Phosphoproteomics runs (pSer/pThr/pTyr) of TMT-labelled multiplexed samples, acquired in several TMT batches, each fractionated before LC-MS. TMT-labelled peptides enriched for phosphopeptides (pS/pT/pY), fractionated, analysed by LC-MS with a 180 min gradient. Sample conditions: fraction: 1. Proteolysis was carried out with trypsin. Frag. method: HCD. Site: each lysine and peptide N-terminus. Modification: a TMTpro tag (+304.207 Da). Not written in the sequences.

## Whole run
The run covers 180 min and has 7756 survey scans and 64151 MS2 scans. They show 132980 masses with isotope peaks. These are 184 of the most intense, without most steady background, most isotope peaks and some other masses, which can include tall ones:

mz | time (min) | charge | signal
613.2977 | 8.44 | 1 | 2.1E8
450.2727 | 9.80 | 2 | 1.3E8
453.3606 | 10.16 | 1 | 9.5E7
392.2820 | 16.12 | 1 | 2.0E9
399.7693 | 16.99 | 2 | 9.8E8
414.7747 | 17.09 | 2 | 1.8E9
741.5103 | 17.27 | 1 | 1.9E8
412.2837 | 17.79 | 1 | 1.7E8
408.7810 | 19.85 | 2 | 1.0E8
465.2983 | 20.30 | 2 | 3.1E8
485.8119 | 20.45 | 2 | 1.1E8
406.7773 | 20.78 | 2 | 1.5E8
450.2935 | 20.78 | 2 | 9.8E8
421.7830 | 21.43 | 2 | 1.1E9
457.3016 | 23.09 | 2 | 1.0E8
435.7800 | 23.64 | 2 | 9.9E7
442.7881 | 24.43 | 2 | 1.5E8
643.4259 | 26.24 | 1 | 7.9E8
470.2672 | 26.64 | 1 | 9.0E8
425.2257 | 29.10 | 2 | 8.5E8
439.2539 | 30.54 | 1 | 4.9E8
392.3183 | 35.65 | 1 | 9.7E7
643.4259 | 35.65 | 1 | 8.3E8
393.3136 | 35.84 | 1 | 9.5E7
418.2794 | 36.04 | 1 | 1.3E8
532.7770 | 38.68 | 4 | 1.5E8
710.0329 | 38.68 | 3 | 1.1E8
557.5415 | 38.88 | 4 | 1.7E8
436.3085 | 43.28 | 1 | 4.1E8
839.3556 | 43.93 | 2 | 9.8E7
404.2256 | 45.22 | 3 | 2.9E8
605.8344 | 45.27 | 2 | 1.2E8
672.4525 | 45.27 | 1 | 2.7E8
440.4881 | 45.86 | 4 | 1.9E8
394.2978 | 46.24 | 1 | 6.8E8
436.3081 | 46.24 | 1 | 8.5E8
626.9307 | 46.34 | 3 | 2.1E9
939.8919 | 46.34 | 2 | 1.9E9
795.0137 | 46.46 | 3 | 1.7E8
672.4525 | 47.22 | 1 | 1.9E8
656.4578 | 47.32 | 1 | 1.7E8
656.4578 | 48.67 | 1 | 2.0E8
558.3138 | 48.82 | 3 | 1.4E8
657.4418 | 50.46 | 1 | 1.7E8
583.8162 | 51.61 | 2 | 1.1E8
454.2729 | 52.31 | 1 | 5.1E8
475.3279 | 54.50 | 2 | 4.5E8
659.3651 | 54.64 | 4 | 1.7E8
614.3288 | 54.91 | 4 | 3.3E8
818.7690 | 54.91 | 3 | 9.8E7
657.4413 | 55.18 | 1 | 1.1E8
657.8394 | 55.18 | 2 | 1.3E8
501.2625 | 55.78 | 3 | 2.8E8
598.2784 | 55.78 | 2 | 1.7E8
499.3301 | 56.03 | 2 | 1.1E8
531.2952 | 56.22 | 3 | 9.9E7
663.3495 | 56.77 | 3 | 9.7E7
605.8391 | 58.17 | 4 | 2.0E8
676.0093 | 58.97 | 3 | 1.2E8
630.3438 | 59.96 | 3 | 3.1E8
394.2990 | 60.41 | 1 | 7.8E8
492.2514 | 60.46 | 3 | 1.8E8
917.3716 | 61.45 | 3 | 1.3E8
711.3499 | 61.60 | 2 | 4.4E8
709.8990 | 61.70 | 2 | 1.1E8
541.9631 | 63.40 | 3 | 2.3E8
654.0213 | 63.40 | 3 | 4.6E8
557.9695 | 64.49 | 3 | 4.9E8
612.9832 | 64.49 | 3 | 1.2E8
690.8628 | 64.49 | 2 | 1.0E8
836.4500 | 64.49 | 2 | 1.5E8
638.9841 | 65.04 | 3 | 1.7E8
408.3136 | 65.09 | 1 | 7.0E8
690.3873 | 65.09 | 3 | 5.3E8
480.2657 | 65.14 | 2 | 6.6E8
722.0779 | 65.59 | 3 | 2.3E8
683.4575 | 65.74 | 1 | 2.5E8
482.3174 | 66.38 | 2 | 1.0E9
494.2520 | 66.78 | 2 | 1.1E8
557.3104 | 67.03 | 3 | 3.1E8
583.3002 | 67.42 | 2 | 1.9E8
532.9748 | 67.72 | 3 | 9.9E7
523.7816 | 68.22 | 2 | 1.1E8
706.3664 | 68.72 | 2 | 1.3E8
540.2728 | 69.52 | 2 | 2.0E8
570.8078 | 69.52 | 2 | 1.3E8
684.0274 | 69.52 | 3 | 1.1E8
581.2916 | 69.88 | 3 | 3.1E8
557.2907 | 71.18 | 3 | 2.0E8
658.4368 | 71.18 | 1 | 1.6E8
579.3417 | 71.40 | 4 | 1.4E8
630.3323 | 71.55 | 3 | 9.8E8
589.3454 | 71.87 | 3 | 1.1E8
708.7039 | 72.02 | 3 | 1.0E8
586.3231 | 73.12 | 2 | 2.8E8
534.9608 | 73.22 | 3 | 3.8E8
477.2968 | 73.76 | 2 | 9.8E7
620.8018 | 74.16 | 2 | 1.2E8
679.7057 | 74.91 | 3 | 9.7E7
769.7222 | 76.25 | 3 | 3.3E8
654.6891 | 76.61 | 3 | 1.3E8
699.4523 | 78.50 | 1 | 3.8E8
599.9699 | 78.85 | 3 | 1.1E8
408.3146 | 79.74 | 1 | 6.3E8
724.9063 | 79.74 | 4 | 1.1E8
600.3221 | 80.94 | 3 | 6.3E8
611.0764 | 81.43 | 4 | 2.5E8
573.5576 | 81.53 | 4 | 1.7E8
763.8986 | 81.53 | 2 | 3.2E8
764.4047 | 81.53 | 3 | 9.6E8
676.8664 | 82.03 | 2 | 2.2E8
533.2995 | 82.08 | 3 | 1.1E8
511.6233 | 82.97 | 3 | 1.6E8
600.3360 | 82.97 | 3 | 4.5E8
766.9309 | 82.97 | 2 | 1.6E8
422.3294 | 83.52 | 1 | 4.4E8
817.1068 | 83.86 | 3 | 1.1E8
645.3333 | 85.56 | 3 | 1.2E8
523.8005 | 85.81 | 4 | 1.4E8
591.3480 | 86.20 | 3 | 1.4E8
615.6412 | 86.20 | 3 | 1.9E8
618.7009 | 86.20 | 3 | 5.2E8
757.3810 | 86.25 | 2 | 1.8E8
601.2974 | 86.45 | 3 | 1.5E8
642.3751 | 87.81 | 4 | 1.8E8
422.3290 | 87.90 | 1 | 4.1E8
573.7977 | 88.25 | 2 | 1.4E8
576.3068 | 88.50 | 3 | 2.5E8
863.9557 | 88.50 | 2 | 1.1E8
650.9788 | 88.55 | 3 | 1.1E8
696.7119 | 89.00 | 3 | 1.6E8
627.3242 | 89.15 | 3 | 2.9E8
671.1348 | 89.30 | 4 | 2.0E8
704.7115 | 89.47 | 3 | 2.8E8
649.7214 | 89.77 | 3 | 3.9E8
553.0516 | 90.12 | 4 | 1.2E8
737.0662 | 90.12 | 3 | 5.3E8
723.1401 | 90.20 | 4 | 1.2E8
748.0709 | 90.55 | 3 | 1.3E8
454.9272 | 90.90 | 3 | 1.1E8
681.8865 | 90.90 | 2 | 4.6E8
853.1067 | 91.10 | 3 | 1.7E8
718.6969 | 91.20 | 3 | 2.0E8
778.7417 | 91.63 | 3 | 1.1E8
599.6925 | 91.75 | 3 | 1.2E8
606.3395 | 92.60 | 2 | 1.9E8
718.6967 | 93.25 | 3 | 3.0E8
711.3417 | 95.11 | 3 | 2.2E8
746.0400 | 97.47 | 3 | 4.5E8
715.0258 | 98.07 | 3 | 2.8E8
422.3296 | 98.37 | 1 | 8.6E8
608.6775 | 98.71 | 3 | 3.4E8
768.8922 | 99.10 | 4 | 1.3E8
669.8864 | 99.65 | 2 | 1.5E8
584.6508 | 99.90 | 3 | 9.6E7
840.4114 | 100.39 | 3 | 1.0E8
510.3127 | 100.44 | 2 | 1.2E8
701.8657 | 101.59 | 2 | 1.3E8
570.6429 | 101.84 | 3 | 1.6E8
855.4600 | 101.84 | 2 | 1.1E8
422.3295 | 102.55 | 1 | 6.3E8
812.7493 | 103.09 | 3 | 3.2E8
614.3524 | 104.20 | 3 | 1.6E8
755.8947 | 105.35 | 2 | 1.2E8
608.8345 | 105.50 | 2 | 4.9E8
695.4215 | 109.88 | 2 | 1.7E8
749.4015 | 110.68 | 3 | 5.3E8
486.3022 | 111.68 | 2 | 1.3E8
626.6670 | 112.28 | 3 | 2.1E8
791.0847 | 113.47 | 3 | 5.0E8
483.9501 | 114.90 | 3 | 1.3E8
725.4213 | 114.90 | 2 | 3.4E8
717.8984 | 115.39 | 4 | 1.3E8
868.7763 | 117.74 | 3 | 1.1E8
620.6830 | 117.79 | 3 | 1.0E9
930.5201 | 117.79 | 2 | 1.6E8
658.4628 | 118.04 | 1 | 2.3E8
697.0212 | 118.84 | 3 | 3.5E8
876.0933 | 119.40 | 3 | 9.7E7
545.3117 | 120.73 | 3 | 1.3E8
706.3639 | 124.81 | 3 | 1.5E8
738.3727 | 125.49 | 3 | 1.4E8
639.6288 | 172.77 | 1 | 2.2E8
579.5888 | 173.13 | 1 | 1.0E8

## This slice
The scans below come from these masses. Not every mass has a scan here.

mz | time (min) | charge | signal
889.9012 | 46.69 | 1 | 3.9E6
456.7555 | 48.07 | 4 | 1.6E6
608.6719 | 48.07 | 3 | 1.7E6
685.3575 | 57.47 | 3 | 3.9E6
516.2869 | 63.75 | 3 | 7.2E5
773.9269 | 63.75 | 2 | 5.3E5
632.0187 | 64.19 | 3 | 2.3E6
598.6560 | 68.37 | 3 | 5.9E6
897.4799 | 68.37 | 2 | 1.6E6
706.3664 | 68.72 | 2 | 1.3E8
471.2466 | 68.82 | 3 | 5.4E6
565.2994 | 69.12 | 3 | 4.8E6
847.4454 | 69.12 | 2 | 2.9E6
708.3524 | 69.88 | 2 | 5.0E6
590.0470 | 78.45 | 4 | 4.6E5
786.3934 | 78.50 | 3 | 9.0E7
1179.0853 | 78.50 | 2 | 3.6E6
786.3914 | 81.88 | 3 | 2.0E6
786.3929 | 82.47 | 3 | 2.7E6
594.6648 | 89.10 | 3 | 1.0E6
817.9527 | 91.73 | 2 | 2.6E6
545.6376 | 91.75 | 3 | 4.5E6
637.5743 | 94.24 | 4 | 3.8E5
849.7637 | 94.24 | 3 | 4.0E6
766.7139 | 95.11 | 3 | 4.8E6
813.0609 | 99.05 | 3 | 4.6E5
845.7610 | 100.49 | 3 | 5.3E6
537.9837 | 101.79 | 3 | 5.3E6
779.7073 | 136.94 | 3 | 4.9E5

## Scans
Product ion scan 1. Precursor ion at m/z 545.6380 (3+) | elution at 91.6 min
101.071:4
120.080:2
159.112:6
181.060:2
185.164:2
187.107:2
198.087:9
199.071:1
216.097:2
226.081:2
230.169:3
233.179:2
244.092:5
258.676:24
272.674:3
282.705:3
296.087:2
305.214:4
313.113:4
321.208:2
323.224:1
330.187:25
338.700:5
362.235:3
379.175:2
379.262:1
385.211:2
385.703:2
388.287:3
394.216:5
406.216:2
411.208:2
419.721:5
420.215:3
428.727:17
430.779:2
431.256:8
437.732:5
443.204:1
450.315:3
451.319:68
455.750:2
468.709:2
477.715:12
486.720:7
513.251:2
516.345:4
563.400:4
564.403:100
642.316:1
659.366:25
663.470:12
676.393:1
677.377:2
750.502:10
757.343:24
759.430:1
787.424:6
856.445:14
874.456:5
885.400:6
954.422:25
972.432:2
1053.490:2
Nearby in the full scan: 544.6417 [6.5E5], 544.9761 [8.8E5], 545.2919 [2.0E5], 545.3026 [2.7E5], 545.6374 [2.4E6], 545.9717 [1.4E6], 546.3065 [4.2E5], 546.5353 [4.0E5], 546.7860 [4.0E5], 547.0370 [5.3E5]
Candidates:
1. GS(+79.97)IDQSVLK (prob. 0.99)
Assignments: imm. Q (101.071), internal SV-CO (159.112), internal SV (187.107), internal QS-H2O (198.087), internal QS (216.097), internal DQ (244.092), y2++ (282.705), cleaved tag (305.214), b1 (362.235), y5-H2O++ (430.779), b2-H3PO4 (431.256), y1 (451.319), y2 (564.403), b3 (642.316), b4-H3PO4 (659.366), y3 (663.470), y4 (750.502), b4 (757.343), b5-H3PO4 (787.424), b6-H3PO4 (874.456), b5 (885.400), b6-H2O (954.422), b6 (972.432), b7-H2O (1053.490)

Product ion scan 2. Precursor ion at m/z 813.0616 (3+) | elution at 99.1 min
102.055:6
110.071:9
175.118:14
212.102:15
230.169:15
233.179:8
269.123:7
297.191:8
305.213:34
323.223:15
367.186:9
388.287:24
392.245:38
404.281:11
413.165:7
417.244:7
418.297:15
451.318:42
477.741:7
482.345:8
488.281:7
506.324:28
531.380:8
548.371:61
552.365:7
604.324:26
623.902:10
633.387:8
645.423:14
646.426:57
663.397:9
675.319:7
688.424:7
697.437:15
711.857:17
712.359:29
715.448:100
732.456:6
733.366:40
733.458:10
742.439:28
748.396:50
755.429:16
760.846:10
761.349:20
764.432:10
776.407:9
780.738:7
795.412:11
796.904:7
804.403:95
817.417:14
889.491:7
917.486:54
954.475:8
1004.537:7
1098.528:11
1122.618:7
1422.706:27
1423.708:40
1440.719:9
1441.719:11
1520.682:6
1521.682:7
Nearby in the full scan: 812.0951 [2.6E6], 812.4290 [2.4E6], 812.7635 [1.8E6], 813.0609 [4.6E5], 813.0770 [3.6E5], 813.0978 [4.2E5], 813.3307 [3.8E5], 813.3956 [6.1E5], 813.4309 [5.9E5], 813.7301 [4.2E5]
Candidates:
1. SPDEALPGGLGSHS(+79.97)PYALER (prob. 0.99)
Assignments: imm. E (102.055), imm. H (110.071), y1 (175.118), internal PGG (212.102), cleaved tag (305.213), b1 (392.245), internal PDEA (413.165), y3 (417.244), y8-H3PO4++ (477.741), y4 (488.281), b3 (604.324), y14-H3PO4++ (711.857), y14-H3PO4++ 13C (712.359), b4 (733.366), y6 (748.396), y14++ (760.846), a5 (776.407), b5 (804.403), y7-H3PO4 (817.417), a6 (889.491), b6 (917.486), y8-H3PO4 (954.475), y10-H3PO4 (1098.528), y14-H3PO4 (1422.706), y14-H3PO4 13C (1423.708), y14 (1520.682), y14 13C (1521.682)

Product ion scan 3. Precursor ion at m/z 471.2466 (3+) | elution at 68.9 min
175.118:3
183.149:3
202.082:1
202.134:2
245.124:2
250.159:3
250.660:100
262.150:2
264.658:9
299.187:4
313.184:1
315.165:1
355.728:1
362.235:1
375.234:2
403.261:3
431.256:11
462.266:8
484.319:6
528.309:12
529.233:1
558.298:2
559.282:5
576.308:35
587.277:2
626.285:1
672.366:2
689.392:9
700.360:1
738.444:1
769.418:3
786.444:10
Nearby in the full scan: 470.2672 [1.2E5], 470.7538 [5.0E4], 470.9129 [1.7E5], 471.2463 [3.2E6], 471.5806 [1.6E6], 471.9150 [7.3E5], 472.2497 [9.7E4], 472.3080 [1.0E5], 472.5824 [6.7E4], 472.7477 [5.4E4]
Candidates:
1. GS(+79.97)PPINSLSR (prob. 0.99)
Assignments: y1 (175.118), internal NS (202.082), y2-NH3 (245.124), y2 (262.150), internal INS (315.165), b1 (362.235), y3 (375.234), b2-H3PO4 (431.256), y4 (462.266), b3-H3PO4 (528.309), b2 (529.233), y5-H2O (558.298), y5-NH3 (559.282), y5 (576.308), b3 (626.285), y6-NH3 (672.366), y6 (689.392), b5-H3PO4 (738.444), y7-NH3 (769.418), y7 (786.444)

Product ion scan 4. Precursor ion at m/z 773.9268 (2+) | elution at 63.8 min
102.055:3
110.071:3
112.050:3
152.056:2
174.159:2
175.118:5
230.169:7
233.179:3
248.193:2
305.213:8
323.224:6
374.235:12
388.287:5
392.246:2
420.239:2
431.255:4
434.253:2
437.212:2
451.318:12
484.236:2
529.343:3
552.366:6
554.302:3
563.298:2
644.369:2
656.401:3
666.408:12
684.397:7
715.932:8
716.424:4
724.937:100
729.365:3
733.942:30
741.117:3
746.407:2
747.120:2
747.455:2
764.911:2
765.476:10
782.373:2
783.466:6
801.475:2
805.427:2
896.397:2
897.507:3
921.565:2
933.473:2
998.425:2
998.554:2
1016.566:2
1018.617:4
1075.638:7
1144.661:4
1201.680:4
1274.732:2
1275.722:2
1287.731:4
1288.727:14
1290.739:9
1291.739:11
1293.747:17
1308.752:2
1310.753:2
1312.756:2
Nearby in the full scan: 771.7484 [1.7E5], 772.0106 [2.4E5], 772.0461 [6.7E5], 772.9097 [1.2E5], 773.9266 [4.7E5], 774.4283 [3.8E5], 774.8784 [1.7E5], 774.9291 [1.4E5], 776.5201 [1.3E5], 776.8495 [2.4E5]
Candidates:
1. S(+79.97)GPGVVNTK (prob. 0.99)
Assignments: cleaved tag (305.213), y4-H2O++ (374.235), b2-H3PO4 (431.255), y1 (451.318), y2 (552.366), y3 (666.408), b5-H3PO4 (684.397), p-H3PO4++ (724.937), y4 (765.476), b5 (782.373), b6-H3PO4 (783.466), b7-H3PO4 (897.507), y6 (921.565), b8-H3PO4 (998.554), y7 (1018.617), y8 (1075.638)

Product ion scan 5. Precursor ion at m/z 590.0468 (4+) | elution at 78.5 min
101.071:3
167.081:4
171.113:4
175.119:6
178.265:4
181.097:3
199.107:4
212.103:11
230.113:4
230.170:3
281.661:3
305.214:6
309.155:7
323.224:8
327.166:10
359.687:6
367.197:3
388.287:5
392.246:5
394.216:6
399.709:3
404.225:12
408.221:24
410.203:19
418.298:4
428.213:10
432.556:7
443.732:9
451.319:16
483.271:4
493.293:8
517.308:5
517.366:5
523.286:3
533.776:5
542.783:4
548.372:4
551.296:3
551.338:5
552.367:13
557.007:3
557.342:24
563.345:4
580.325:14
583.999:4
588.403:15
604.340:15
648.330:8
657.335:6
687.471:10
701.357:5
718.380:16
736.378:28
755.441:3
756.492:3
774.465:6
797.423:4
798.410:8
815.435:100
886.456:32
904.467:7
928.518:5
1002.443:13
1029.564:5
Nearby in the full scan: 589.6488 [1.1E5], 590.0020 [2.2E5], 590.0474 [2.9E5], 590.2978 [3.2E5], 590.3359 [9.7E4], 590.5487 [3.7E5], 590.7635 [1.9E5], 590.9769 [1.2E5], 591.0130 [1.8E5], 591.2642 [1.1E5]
Candidates:
1. STSSS(+79.97)PAPTQTLPNSITQR (prob. 0.70)
2. STSS(+79.97)SPAPTQTLPNSITQR (prob. 0.20)
Assignments (first sequence): imm. Q (101.071), internal PT-CO (171.113), y1 (175.119), internal PT-H2O (181.097), internal PT (199.107), internal PN (212.103), internal TQ (230.113), cleaved tag (305.214), internal PTQ-H2O (309.155), internal PTQ (327.166), internal PAPT (367.197), b1 (392.246), y7-NH3++ (399.709), y3 (404.225), y7++ (408.221), internal PTQT (428.213), b2 (493.293), y4 (517.308), b3 (580.325), y5 (604.340), y6-NH3 (701.357), y6 (718.380), b5-H3PO4 (736.378), y7-H2O (797.423), y7-NH3 (798.410), y7 (815.435), b7-H3PO4 (904.467), y8 (928.518), b7 (1002.443), y9 (1029.564)

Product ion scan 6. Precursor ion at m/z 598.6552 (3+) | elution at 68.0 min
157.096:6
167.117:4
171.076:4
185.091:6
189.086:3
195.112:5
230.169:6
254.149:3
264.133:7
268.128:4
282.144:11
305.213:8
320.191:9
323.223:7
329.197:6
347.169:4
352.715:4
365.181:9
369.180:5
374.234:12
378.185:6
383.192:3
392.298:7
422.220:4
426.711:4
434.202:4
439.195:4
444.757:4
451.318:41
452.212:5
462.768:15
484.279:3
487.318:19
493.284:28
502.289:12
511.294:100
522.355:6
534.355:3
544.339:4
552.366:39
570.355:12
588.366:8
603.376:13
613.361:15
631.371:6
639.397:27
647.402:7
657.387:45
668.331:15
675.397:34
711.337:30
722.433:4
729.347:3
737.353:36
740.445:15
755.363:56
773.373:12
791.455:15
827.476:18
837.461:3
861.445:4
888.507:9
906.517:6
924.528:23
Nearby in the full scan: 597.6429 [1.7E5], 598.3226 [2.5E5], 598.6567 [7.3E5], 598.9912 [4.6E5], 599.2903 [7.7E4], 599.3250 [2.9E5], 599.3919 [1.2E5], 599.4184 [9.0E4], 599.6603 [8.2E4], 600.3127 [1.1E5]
Candidates:
1. S(+79.97)ITSPPSTSTK (prob. 0.95)
Assignments: internal SP-CO (157.096), internal PP-CO (167.117), internal TS-H2O (171.076), internal SP (185.091), internal TS (189.086), internal PP (195.112), internal SPP-H2O (264.133), internal SPP (282.144), cleaved tag (305.213), internal TSPP (383.192), y1 (451.318), y6++ (462.768), b2-H3PO4 (487.318), y7-H2O++ (502.289), y7++ (511.294), y2-H2O (534.355), y2 (552.366), b3-H3PO4 (588.366), y3 (639.397), b3-H2O (668.331), b4-H3PO4 (675.397), y4-H2O (722.433), y4 (740.445), b4-H2O (755.363), b4 (773.373), y5 (827.476), y6-H2O (906.517), y6 (924.528)

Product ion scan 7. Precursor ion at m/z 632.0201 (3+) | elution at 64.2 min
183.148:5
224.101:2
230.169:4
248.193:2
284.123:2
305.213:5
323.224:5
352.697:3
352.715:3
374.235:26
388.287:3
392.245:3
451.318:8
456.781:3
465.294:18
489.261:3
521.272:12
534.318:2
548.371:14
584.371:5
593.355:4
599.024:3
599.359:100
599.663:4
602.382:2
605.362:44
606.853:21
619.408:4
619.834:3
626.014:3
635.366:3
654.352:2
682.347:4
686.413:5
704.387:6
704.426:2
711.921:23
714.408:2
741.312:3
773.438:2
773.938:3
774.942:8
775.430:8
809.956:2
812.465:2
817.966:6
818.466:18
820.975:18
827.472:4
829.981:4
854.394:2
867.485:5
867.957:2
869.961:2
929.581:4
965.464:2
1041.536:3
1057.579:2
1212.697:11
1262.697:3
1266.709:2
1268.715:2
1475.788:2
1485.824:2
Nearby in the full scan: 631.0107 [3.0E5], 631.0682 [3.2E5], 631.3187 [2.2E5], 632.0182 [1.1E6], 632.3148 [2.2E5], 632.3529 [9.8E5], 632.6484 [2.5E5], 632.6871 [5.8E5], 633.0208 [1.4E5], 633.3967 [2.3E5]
Candidates:
1. S(+79.97)PLPGEPQRPK (prob. 0.98)
Assignments: internal PGE (284.123), cleaved tag (305.213), y1 (451.318), y5-NH3++ (456.781), y5++ (465.294), y2 (548.371), b3-H3PO4 (584.371), p-H3PO4+++ (599.359), y8++ (606.853), p-H2O+++ (626.014), a3 (654.352), b3 (682.347), y10++ (711.921), b6-H3PO4 (867.485), y5 (929.581), b6 (965.464), y8 (1212.697)

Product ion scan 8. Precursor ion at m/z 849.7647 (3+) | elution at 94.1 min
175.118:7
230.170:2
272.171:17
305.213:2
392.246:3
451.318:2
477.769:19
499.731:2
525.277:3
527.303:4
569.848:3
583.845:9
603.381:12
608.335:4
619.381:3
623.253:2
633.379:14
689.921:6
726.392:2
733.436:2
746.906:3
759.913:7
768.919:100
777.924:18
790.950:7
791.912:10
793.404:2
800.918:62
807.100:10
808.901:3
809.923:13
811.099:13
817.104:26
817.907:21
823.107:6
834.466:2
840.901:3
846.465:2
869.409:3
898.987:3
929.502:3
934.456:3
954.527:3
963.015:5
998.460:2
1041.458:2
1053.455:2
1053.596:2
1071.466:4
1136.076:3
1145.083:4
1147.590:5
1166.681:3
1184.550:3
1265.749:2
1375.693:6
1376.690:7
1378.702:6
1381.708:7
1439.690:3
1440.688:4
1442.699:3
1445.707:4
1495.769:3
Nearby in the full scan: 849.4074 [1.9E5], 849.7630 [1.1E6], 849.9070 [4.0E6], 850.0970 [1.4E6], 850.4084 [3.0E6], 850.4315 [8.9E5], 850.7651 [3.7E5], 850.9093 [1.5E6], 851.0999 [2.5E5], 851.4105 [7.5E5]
Candidates:
1. RPPSPDVIVLSDSEQPSS(+79.97)PR (prob. 0.90)
2. RPPSPDVIVLSDSEQPS(+79.97)SPR (prob. 0.05)
Assignments (first sequence): y1 (175.118), y2 (272.171), cleaved tag (305.213), b6++ (477.769), y5-H3PO4 (525.277), b7++ (527.303), b8++ (583.845), y5 (623.253), b9++ (633.379), b10++ (689.921), b11++ (733.436), b12++ (790.950), p-H3PO4+++ (817.104), b13++ (834.466), y8-H3PO4 (869.409), b14++ (898.987), b6 (954.527), b15++ (963.015), b7 (1053.596), y10-H3PO4 (1071.466), b8 (1166.681), y11-H3PO4 (1184.550), b9 (1265.749), y14-H3PO4 (1495.769)

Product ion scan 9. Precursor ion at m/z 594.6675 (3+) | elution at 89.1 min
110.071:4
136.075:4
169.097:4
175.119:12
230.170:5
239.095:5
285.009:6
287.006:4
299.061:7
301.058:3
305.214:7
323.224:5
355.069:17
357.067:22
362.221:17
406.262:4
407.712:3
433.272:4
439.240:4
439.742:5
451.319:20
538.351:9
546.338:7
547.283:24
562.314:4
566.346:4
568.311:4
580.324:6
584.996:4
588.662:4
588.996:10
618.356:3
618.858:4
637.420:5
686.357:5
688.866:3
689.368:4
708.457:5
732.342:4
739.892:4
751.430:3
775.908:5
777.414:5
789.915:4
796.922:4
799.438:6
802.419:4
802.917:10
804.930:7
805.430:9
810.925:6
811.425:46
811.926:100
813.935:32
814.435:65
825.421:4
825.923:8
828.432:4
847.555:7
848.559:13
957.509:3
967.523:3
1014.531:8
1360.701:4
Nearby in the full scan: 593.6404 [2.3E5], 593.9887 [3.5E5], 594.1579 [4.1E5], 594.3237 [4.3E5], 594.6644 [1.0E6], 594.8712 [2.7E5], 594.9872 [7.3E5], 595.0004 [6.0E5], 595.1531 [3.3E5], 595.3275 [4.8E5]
Candidates:
1. TYS(-18.01)LGSALRPSTSR (prob. 0.40)
Assignments: imm. Y (136.075), y1 (175.119), cleaved tag (305.214), b1 (406.262), y5 (547.283), p-H2O+++ (588.662), b9++ (618.356), b9++ 13C (618.858), y6-NH3 (686.357), y13++ (688.866), y13++ 13C (689.368), b4 (751.430), y7-NH3 (799.438), y9-NH3 (957.509), y10-NH3 (1014.531)

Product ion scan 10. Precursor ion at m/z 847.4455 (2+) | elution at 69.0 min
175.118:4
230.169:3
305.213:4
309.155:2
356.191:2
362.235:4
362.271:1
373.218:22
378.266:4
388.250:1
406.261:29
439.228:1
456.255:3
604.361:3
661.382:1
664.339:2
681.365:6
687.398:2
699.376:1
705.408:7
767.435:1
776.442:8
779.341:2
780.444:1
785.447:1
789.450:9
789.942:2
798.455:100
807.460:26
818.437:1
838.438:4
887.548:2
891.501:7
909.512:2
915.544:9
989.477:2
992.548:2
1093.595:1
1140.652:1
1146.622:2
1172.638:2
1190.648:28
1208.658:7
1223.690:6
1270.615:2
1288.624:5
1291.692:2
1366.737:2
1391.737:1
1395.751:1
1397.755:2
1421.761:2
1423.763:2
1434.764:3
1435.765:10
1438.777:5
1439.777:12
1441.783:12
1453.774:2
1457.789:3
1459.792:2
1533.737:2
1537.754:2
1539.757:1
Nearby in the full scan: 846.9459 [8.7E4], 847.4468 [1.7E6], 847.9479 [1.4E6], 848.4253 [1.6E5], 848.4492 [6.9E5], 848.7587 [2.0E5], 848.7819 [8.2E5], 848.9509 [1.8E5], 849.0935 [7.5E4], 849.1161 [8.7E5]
Candidates:
1. TPTTPLPQT(+79.97)PTR (prob. 0.99)
Assignments: y1 (175.118), cleaved tag (305.213), y3-NH3 (356.191), y3 (373.218), a1 (378.266), b1 (406.261), y4-H3PO4 (456.255), b3 (604.361), y6-H3PO4 (681.365), b4-H2O (687.398), b4 (705.408), y6 (779.341), p-H3PO4++ (798.455), p-H2O++ (838.438), a6 (887.548), y8-H3PO4 (891.501), b6 (915.544), y8 (989.477), y9-H3PO4 (992.548), y10-H3PO4 (1093.595), b8 (1140.652), y11-H3PO4 (1190.648), b9-H3PO4 (1223.690), y11-H2O (1270.615), y11 (1288.624)

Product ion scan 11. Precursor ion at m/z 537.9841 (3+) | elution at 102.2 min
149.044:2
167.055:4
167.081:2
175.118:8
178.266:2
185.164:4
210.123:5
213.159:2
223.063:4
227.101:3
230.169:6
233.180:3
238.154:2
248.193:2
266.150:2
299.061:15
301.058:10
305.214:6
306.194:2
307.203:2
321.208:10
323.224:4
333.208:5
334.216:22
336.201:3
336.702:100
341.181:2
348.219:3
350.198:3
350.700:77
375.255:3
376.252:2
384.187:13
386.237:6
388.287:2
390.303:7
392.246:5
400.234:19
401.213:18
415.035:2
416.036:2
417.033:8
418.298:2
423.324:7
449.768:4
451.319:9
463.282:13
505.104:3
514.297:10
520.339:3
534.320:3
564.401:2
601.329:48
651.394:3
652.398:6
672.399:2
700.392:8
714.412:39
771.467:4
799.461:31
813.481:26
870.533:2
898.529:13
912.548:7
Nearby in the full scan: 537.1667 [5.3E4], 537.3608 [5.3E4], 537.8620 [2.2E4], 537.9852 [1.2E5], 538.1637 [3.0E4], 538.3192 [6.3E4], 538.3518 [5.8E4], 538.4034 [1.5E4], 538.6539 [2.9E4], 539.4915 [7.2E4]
Candidates:
1. SAAS(-18.01)PVVISIPER (prob. 0.85)
Assignments: y1 (175.118), internal S(-18.01)PV (266.150), cleaved tag (305.214), y3-NH3 (384.187), b1 (392.246), y3 (401.213), b2 (463.282), y4 (514.297), b3 (534.320), y5 (601.329), a5 (672.399), b5 (700.392), y6 (714.412), a6 (771.467), b6 (799.461), y7 (813.481), a7 (870.533), b7 (898.529), y8 (912.548)

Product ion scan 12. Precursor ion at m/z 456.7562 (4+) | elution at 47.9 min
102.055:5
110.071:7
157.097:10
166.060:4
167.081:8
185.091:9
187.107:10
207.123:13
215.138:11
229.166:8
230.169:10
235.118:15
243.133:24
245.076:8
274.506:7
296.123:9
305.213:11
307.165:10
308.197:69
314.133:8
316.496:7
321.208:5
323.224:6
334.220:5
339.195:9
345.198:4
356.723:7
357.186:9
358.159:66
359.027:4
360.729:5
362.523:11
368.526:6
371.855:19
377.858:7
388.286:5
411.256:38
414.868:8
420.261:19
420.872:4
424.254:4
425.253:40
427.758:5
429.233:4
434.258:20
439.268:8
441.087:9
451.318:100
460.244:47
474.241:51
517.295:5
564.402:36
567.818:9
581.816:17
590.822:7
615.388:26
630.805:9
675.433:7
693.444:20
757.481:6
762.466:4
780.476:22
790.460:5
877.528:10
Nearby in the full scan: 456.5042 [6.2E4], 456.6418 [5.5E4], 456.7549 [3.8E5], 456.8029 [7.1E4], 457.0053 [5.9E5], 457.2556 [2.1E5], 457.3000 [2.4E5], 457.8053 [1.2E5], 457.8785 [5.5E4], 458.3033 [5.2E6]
Candidates:
1. RAT(+79.97)PHPSELK (prob. 0.98)
Assignments: imm. E (102.055), imm. H (110.071), internal PS-CO (157.097), internal PS-H2O (167.081), internal PS (185.091), internal PH-CO (207.123), internal EL-CO (215.138), internal PH (235.118), internal EL (243.133), internal PSE-H2O (296.123), cleaved tag (305.213), b3-H3PO4++ (308.197), internal PSE (314.133), b5+++ (316.496), b4-H3PO4++ (356.723), b3++ (357.186), b7+++ (377.858), b8+++ (420.872), b5-H3PO4++ (425.253), y5++ (439.268), y1 (451.318), b5++ (474.241), b7-H3PO4++ (517.295), y2 (564.402), b8-H3PO4++ (581.816), b3-H3PO4 (615.388), b8++ (630.805), y3-H2O (675.433), y3 (693.444), y4-H2O (762.466), y4 (780.476), y5 (877.528)

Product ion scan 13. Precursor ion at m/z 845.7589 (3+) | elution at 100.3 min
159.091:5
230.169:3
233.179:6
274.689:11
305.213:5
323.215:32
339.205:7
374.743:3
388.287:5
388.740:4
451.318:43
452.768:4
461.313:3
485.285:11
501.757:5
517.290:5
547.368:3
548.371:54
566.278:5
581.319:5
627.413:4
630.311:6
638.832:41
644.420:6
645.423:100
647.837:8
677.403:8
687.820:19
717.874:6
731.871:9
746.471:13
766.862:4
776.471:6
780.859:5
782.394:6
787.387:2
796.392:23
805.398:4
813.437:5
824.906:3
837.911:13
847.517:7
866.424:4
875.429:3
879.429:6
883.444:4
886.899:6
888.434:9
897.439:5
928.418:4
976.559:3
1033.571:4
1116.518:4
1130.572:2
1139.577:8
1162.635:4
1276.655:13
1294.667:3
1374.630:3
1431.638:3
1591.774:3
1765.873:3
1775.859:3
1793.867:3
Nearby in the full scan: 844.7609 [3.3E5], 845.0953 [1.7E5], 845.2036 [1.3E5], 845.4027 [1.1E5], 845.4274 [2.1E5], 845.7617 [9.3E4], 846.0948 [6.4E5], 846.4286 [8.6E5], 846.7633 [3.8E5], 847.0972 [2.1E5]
Candidates: no confident match

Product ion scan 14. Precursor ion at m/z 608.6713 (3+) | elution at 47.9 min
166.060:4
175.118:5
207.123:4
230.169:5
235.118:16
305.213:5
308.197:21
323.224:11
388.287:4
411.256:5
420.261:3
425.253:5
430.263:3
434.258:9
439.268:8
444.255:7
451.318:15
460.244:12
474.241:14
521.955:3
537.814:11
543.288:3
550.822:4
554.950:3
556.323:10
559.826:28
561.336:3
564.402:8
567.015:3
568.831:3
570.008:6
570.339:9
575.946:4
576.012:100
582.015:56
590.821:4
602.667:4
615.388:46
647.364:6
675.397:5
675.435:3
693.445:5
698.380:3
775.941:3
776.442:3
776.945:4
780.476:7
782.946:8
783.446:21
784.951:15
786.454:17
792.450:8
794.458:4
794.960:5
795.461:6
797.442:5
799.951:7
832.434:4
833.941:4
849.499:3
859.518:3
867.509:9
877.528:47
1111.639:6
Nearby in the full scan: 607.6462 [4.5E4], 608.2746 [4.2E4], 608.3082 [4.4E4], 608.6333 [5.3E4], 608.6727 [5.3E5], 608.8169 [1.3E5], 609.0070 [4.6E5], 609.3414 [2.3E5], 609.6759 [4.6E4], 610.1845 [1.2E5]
The same neutral mass as scan 12, at another charge and at about the same time. Recurring here: scan 12's b5++, y1, y2, y3, y4, y5 and y5++.
Candidates:
1. RAT(+79.97)PHPSELK (prob. 0.98)
Assignments: internal PH-CO (207.123), internal PH (235.118), cleaved tag (305.213), b3-H3PO4++ (308.197), b5-H3PO4++ (425.253), y5-H2O++ (430.263), y5++ (439.268), y1 (451.318), b5++ (474.241), y7++ (556.323), y2 (564.402), p-H3PO4+++ (576.012), p-H2O+++ (602.667), b3-H3PO4 (615.388), y3-H2O (675.435), y3 (693.445), y4 (780.476), b5-H3PO4 (849.499), y5-H2O (859.518), y5 (877.528), y7 (1111.639)

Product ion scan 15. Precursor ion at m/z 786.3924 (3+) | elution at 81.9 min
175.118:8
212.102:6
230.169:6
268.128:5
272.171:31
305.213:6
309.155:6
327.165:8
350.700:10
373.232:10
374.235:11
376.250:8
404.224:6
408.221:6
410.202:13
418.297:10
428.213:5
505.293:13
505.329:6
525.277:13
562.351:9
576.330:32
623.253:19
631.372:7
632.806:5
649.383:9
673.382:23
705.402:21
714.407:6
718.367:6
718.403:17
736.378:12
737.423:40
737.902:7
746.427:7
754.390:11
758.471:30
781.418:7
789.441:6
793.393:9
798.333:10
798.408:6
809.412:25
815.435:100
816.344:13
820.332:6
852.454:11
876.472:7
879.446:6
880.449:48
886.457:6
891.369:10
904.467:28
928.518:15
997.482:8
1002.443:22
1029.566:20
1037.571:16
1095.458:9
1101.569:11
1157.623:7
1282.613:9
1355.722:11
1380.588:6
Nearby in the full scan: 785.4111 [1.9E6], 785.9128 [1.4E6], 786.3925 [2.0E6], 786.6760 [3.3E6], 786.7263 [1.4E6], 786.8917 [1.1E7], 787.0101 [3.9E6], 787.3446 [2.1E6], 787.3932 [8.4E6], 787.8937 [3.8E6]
Candidates:
1. S(+79.97)TSSSPAPTQTLPNSITQR (prob. 0.40)
2. STS(+79.97)SSPAPTQTLPNSITQR (prob. 0.15)
3. STSSS(+79.97)PAPTQTLPNSITQR (prob. 0.15)
4. ST(+79.97)SSSPAPTQTLPNSITQR (prob. 0.10)
Assignments (first sequence): y1 (175.118), cleaved tag (305.213), internal PTQ-H2O (309.155), internal PTQ (327.165), y3 (404.224), y7++ (408.221), internal PTQT (428.213), b5-H3PO4 (736.378), y7-NH3 (798.408), y7 (815.435), b5-H2O (816.344), b7-H3PO4 (904.467), y8 (928.518), b7 (1002.443), y9 (1029.566), y10 (1157.623), y12 (1355.722)

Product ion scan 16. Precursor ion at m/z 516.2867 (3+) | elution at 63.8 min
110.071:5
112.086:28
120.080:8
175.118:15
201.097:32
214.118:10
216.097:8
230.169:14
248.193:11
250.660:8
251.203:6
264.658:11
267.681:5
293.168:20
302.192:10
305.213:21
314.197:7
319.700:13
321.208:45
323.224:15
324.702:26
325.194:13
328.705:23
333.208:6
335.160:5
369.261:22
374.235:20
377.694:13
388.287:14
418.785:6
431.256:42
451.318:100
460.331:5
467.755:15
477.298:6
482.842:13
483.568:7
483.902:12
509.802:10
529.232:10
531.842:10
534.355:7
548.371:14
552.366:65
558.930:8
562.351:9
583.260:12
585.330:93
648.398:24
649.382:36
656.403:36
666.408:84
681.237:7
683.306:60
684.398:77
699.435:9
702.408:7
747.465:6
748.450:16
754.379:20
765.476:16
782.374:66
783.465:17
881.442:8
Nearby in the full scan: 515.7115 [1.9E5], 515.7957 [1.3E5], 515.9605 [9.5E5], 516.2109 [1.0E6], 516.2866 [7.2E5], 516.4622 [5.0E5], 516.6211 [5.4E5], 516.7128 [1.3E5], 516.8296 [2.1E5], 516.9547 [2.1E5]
The same neutral mass as scan 4, at another charge and at about the same time. Recurring here: scan 4's b5, y1, y2, y3 and y4.
Candidates:
1. S(+79.97)GPGVVNTK (prob. 0.99)
Assignments: internal VN (214.118), internal NT (216.097), y2-H2O++ (267.681), cleaved tag (305.213), y3-H2O++ (324.702), y3-NH3++ (325.194), y4-H2O++ (374.235), b2-H3PO4 (431.256), y1 (451.318), b2 (529.232), y2-H2O (534.355), y2 (552.366), b4-H3PO4 (585.330), y3-H2O (648.398), y3-NH3 (649.382), y3 (666.408), b4 (683.306), b5-H3PO4 (684.398), y4-H2O (747.465), y4-NH3 (748.450), a5 (754.379), y4 (765.476), b5 (782.374), b6-H3PO4 (783.465), b6 (881.442)

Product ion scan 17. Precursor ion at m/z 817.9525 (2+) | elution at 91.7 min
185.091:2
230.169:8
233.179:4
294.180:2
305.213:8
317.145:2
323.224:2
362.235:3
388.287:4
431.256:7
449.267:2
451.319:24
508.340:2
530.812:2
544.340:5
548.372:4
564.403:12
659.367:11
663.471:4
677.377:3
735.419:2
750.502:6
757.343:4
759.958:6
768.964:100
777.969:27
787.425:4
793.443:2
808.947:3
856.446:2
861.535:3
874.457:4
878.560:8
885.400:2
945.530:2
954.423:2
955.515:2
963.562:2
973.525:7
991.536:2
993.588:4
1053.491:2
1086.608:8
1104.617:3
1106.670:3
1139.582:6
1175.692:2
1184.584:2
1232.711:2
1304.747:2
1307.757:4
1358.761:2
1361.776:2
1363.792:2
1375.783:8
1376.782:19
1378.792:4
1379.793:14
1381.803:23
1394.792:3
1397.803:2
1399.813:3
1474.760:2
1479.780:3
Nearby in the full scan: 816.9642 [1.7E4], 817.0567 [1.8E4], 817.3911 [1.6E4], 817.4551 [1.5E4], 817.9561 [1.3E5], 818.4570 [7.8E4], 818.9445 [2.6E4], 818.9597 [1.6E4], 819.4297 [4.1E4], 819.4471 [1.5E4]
Same neutral mass as scan 1, at another charge and at about the same time. The peaks in common include scan 1's b1, b4, b5, y1, y2, y3 and y4.
Candidates:
1. GS(+79.97)IDQSVLK (prob. 0.98)
Assignments: cleaved tag (305.213), b1 (362.235), b2-H3PO4 (431.256), y1 (451.319), b3-H3PO4 (544.340), y2 (564.403), b4-H3PO4 (659.367), y3 (663.471), y4 (750.502), b4 (757.343), p-H3PO4++ (768.964), b5-H3PO4 (787.425), p-H2O++ (808.947), y5-NH3 (861.535), b6-H3PO4 (874.457), y5 (878.560), b5 (885.400), b6-H2O (954.423), b7-H3PO4 (973.525), y6 (993.588), b7-H2O (1053.491), b8-H3PO4 (1086.608), y7 (1106.670), y8-H3PO4 (1175.692), b8 (1184.584)

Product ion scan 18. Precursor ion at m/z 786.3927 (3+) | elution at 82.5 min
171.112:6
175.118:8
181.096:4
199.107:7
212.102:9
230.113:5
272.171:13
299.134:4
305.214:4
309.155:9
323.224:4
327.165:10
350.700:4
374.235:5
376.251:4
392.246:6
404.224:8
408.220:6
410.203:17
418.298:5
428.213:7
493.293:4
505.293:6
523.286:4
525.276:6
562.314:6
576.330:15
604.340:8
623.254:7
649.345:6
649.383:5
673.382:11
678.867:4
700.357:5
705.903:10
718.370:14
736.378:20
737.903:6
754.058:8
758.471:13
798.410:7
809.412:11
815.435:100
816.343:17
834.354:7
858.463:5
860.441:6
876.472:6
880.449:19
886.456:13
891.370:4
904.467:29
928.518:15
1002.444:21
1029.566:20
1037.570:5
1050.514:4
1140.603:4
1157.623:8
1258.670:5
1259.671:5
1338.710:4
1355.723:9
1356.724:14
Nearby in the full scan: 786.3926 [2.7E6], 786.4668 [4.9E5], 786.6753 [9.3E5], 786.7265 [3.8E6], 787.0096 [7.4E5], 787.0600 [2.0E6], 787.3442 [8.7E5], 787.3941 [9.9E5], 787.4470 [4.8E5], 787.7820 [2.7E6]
Candidates:
1. STS(+79.97)SSPAPTQTLPNSITQR (prob. 0.70)
2. STSSS(+79.97)PAPTQTLPNSITQR (prob. 0.15)
3. STSS(+79.97)SPAPTQTLPNSITQR (prob. 0.10)
Assignments (first sequence): internal PT-CO (171.112), y1 (175.118), internal PT-H2O (181.096), internal PT (199.107), internal PN (212.102), internal TQ (230.113), internal PNS (299.134), cleaved tag (305.214), internal PTQ-H2O (309.155), internal PTQ (327.165), b1 (392.246), y3 (404.224), y7++ (408.220), internal PTQT (428.213), b2 (493.293), b3-H3PO4 (562.314), y5 (604.340), b4-H3PO4 (649.345), b5-H3PO4 (736.378), y7-NH3 (798.410), y7 (815.435), b5-H2O (816.343), b5 (834.354), b7-H3PO4 (904.467), y8 (928.518), b7 (1002.444), y9 (1029.566), y10-NH3 (1140.603), y10 (1157.623), y11 (1258.670), y11 13C (1259.671), y12 (1355.723), y12 13C (1356.724)

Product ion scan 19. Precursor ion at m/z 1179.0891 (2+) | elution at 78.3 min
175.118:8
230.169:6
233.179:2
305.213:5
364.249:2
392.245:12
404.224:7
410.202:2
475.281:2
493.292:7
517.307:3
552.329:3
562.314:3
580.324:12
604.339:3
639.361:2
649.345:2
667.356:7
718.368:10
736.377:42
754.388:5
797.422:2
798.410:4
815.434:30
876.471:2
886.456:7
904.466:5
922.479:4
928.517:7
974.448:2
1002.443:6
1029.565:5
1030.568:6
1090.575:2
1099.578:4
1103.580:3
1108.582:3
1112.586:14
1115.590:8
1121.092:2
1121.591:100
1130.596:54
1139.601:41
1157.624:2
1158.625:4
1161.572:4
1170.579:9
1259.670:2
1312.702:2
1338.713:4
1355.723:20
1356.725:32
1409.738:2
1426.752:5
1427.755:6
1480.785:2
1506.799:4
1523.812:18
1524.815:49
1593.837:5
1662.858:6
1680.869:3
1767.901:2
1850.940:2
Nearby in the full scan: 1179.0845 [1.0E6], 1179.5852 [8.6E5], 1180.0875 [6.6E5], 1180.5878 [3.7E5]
Candidates:
1. STSSS(+79.97)PAPTQTLPNSITQR (prob. 0.98)
Assignments: y1 (175.118), cleaved tag (305.213), a1 (364.249), b1 (392.245), y3 (404.224), b2-H2O (475.281), b2 (493.292), y4 (517.307), a3 (552.329), b3-H2O (562.314), b3 (580.324), y5 (604.339), a4 (639.361), b4-H2O (649.345), b4 (667.356), b5-H3PO4 (736.377), y7-H2O (797.422), y7-NH3 (798.410), y7 (815.434), b7-H3PO4 (904.466), y8 (928.517), a7 (974.448), b7 (1002.443), y9 (1029.565), y9 13C (1030.568), y10 (1157.624), p-NH3++ (1170.579), y12 (1355.723), y12 13C (1356.725), y13-NH3 (1409.738), y13 (1426.752), y13 13C (1427.755), y14-NH3 (1506.799), y14 (1523.812)

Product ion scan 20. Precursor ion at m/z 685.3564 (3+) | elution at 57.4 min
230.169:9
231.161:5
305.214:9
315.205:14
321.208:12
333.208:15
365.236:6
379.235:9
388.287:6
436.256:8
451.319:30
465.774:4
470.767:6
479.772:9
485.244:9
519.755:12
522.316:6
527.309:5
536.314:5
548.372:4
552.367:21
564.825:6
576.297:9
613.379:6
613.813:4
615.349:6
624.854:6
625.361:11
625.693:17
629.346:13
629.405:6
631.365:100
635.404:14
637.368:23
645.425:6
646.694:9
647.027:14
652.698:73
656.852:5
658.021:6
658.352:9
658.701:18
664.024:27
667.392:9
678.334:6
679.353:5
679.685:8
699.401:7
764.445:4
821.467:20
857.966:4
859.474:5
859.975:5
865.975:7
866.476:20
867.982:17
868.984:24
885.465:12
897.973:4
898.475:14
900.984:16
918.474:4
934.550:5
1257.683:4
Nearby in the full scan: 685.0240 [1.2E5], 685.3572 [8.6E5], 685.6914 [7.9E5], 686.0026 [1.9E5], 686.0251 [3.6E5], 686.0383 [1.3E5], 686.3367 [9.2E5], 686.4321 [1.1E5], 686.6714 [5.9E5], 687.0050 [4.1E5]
Candidates:
1. RVS(+79.97)QNSLGEM(+15.99)TK (prob. 0.98)
Assignments: b1++ (231.161), cleaved tag (305.214), b3-H3PO4++ (315.205), b4-H3PO4++ (379.235), b5-H3PO4++ (436.256), y1 (451.319), b6-H3PO4++ (479.772), b5++ (485.244), b6-H2O++ (519.755), b7-H3PO4++ (536.314), y2 (552.367), b8-H3PO4++ (564.825), b7-H2O++ (576.297), b8++ (613.813), b9-H3PO4++ (629.346), b3-H3PO4 (629.405), y3-CH4SO (635.404), p-H3PO4+++ (652.698), p-CH4SO+++ (664.024), b9++ (678.334), p-H2O+++ (679.353), p-NH3+++ (679.685), y3 (699.401), y4-CH4SO (764.445), y5-CH4SO (821.467), y5 (885.465), y6-CH4SO (934.550), b9-H3PO4 (1257.683)

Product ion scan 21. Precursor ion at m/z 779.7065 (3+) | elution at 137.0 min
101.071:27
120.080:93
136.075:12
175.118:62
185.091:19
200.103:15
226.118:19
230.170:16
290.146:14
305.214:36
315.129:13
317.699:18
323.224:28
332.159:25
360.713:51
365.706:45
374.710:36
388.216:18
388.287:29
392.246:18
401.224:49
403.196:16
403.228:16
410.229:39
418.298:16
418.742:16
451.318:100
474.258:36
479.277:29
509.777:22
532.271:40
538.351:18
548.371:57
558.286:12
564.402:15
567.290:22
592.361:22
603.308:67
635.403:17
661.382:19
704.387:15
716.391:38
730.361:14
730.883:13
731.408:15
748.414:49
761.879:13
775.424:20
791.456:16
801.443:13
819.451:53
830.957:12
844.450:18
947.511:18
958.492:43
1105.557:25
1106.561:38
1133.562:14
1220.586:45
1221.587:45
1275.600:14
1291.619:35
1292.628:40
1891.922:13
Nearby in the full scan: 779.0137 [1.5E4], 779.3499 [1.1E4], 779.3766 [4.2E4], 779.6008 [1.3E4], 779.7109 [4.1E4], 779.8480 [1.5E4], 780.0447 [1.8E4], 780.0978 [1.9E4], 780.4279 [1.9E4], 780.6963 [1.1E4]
Candidates:
1. SSLS(+79.97)SAQADFNQLAELDR picked at isotope +1 (prob. 0.65)
2. SSLSS(+79.97)AQADFNQLAELDR picked at isotope +1 (prob. 0.35)
Assignments (first sequence): imm. Q (101.071), imm. F (120.080), y1 (175.118), y2 (290.146), cleaved tag (305.214), internal QAD (315.129), b1 (392.246), y3 (403.228), b2 (479.277), y4 (532.271), b3 (592.361), y5 (603.308), b4-H3PO4 (661.382), y6 (716.391), b5-H3PO4 (748.414), b6-H3PO4 (819.451), y7 (844.450), b7-H3PO4 (947.511), y8 (958.492), y9 (1105.557), y9 13C (1106.561), b9-H3PO4 (1133.562), y10 (1220.586), y10 13C (1221.587), y11 (1291.619), y11 13C (1292.628)

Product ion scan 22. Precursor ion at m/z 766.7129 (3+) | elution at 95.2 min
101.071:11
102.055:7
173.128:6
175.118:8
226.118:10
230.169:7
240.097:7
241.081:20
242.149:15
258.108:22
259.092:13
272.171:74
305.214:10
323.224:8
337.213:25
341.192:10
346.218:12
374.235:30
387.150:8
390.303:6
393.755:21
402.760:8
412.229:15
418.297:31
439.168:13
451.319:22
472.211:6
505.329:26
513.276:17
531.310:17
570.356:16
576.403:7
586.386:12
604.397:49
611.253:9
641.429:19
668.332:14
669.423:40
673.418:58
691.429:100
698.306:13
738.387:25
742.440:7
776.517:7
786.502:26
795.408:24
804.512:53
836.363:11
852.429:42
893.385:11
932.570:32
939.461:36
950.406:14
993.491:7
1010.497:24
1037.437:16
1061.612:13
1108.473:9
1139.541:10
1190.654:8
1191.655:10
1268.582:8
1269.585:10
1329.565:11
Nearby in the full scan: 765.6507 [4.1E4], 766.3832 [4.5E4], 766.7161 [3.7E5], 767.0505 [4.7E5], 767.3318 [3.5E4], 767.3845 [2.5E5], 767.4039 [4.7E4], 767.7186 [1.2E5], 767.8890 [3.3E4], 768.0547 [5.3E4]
Candidates:
1. ISVSLQEEASGGPQTAS(+79.97)PR (prob. 0.99)
Assignments: imm. Q (101.071), imm. E (102.055), y1 (175.118), internal PQ (226.118), internal QE-H2O (240.097), internal EE-H2O (241.081), internal LQ (242.149), internal QE (258.108), internal EE (259.092), y2 (272.171), cleaved tag (305.214), y3-H3PO4 (341.192), internal QEE (387.150), a1 (390.303), y4-H3PO4 (412.229), b1 (418.297), y3 (439.168), b2 (505.329), y5-H3PO4 (513.276), a3 (576.403), b3-H2O (586.386), b3 (604.397), y5 (611.253), b4-H2O (673.418), b4 (691.429), y7-H3PO4 (738.387), a5 (776.517), b5-H2O (786.502), y8-H3PO4 (795.408), b5 (804.512), y7 (836.363), y9-H3PO4 (852.429), y8 (893.385), b6 (932.570), y10-H3PO4 (939.461), y9 (950.406), y11-H3PO4 (1010.497), y10 (1037.437), b7 (1061.612), y11 (1108.473), y12-H3PO4 (1139.541), b8 (1190.654), b8 13C (1191.655), y13-H3PO4 (1268.582), y13-H3PO4 13C (1269.585)

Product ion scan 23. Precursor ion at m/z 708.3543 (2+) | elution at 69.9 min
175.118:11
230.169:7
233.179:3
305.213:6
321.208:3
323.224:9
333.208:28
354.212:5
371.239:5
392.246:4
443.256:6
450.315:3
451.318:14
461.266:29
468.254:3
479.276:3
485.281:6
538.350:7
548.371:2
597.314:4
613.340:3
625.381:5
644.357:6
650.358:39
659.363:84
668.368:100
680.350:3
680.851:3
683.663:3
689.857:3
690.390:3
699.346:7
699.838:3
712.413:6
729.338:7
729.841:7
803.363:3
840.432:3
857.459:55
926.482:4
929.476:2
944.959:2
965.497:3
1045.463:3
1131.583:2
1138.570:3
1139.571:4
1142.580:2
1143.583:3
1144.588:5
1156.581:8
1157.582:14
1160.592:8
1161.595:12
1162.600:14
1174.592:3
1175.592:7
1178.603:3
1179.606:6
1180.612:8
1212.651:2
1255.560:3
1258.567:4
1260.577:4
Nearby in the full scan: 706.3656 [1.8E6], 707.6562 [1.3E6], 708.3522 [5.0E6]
Candidates:
1. SS(+79.97)PFQNPVR (prob. 0.99)
Assignments: y1 (175.118), cleaved tag (305.213), y3-NH3 (354.212), y3 (371.239), b1 (392.246), b2-H3PO4 (461.266), y4-NH3 (468.254), y4 (485.281), y5 (613.340), p-H3PO4++ (659.363), p-H2O++ (699.346), p-NH3++ (699.838), b4 (803.363), y7-NH3 (840.432), y7 (857.459), y8-H3PO4 (926.482), b6 (1045.463)

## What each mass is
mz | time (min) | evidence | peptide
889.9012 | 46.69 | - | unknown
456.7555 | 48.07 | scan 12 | RAT(+79.97)PHPSELK
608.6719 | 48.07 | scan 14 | RAT(+79.97)PHPSELK
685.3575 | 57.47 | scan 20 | RVS(+79.97)QNSLGEM(+15.99)TK
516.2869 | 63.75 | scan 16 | S(+79.97)GPGVVNTK
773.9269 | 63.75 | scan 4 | S(+79.97)GPGVVNTK
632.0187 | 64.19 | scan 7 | S(+79.97)PLPGEPQRPK
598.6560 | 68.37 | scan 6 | S(+79.97)ITSPPSTSTK
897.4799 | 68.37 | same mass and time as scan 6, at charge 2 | S(+79.97)ITSPPSTSTK
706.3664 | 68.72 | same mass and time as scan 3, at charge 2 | GS(+79.97)PPINSLSR
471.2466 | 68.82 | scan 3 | GS(+79.97)PPINSLSR
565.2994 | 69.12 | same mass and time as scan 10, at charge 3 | TPTTPLPQT(+79.97)PTR
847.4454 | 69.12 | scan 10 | TPTTPLPQT(+79.97)PTR
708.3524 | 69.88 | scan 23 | SS(+79.97)PFQNPVR
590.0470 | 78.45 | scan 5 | STSSS(+79.97)PAPTQTLPNSITQR (site uncertain)
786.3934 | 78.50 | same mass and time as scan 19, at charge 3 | STSSS(+79.97)PAPTQTLPNSITQR
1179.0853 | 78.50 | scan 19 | STSSS(+79.97)PAPTQTLPNSITQR
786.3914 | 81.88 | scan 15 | S(+79.97)TSSSPAPTQTLPNSITQR (site uncertain)
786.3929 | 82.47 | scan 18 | STS(+79.97)SSPAPTQTLPNSITQR (site uncertain)
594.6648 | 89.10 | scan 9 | TYS(-18.01)LGSALRPSTSR (only a guess)
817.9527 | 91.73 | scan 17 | GS(+79.97)IDQSVLK
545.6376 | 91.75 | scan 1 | GS(+79.97)IDQSVLK
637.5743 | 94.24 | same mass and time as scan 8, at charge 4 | RPPSPDVIVLSDSEQPSS(+79.97)PR (site uncertain)
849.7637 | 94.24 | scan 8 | RPPSPDVIVLSDSEQPSS(+79.97)PR (site uncertain)
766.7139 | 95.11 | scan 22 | ISVSLQEEASGGPQTAS(+79.97)PR
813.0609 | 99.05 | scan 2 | SPDEALPGGLGSHS(+79.97)PYALER
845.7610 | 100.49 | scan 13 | unknown
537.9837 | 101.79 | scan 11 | SAAS(-18.01)PVVISIPER
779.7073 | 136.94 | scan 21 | SSLS(+79.97)SAQADFNQLAELDR picked at isotope +1 (site uncertain)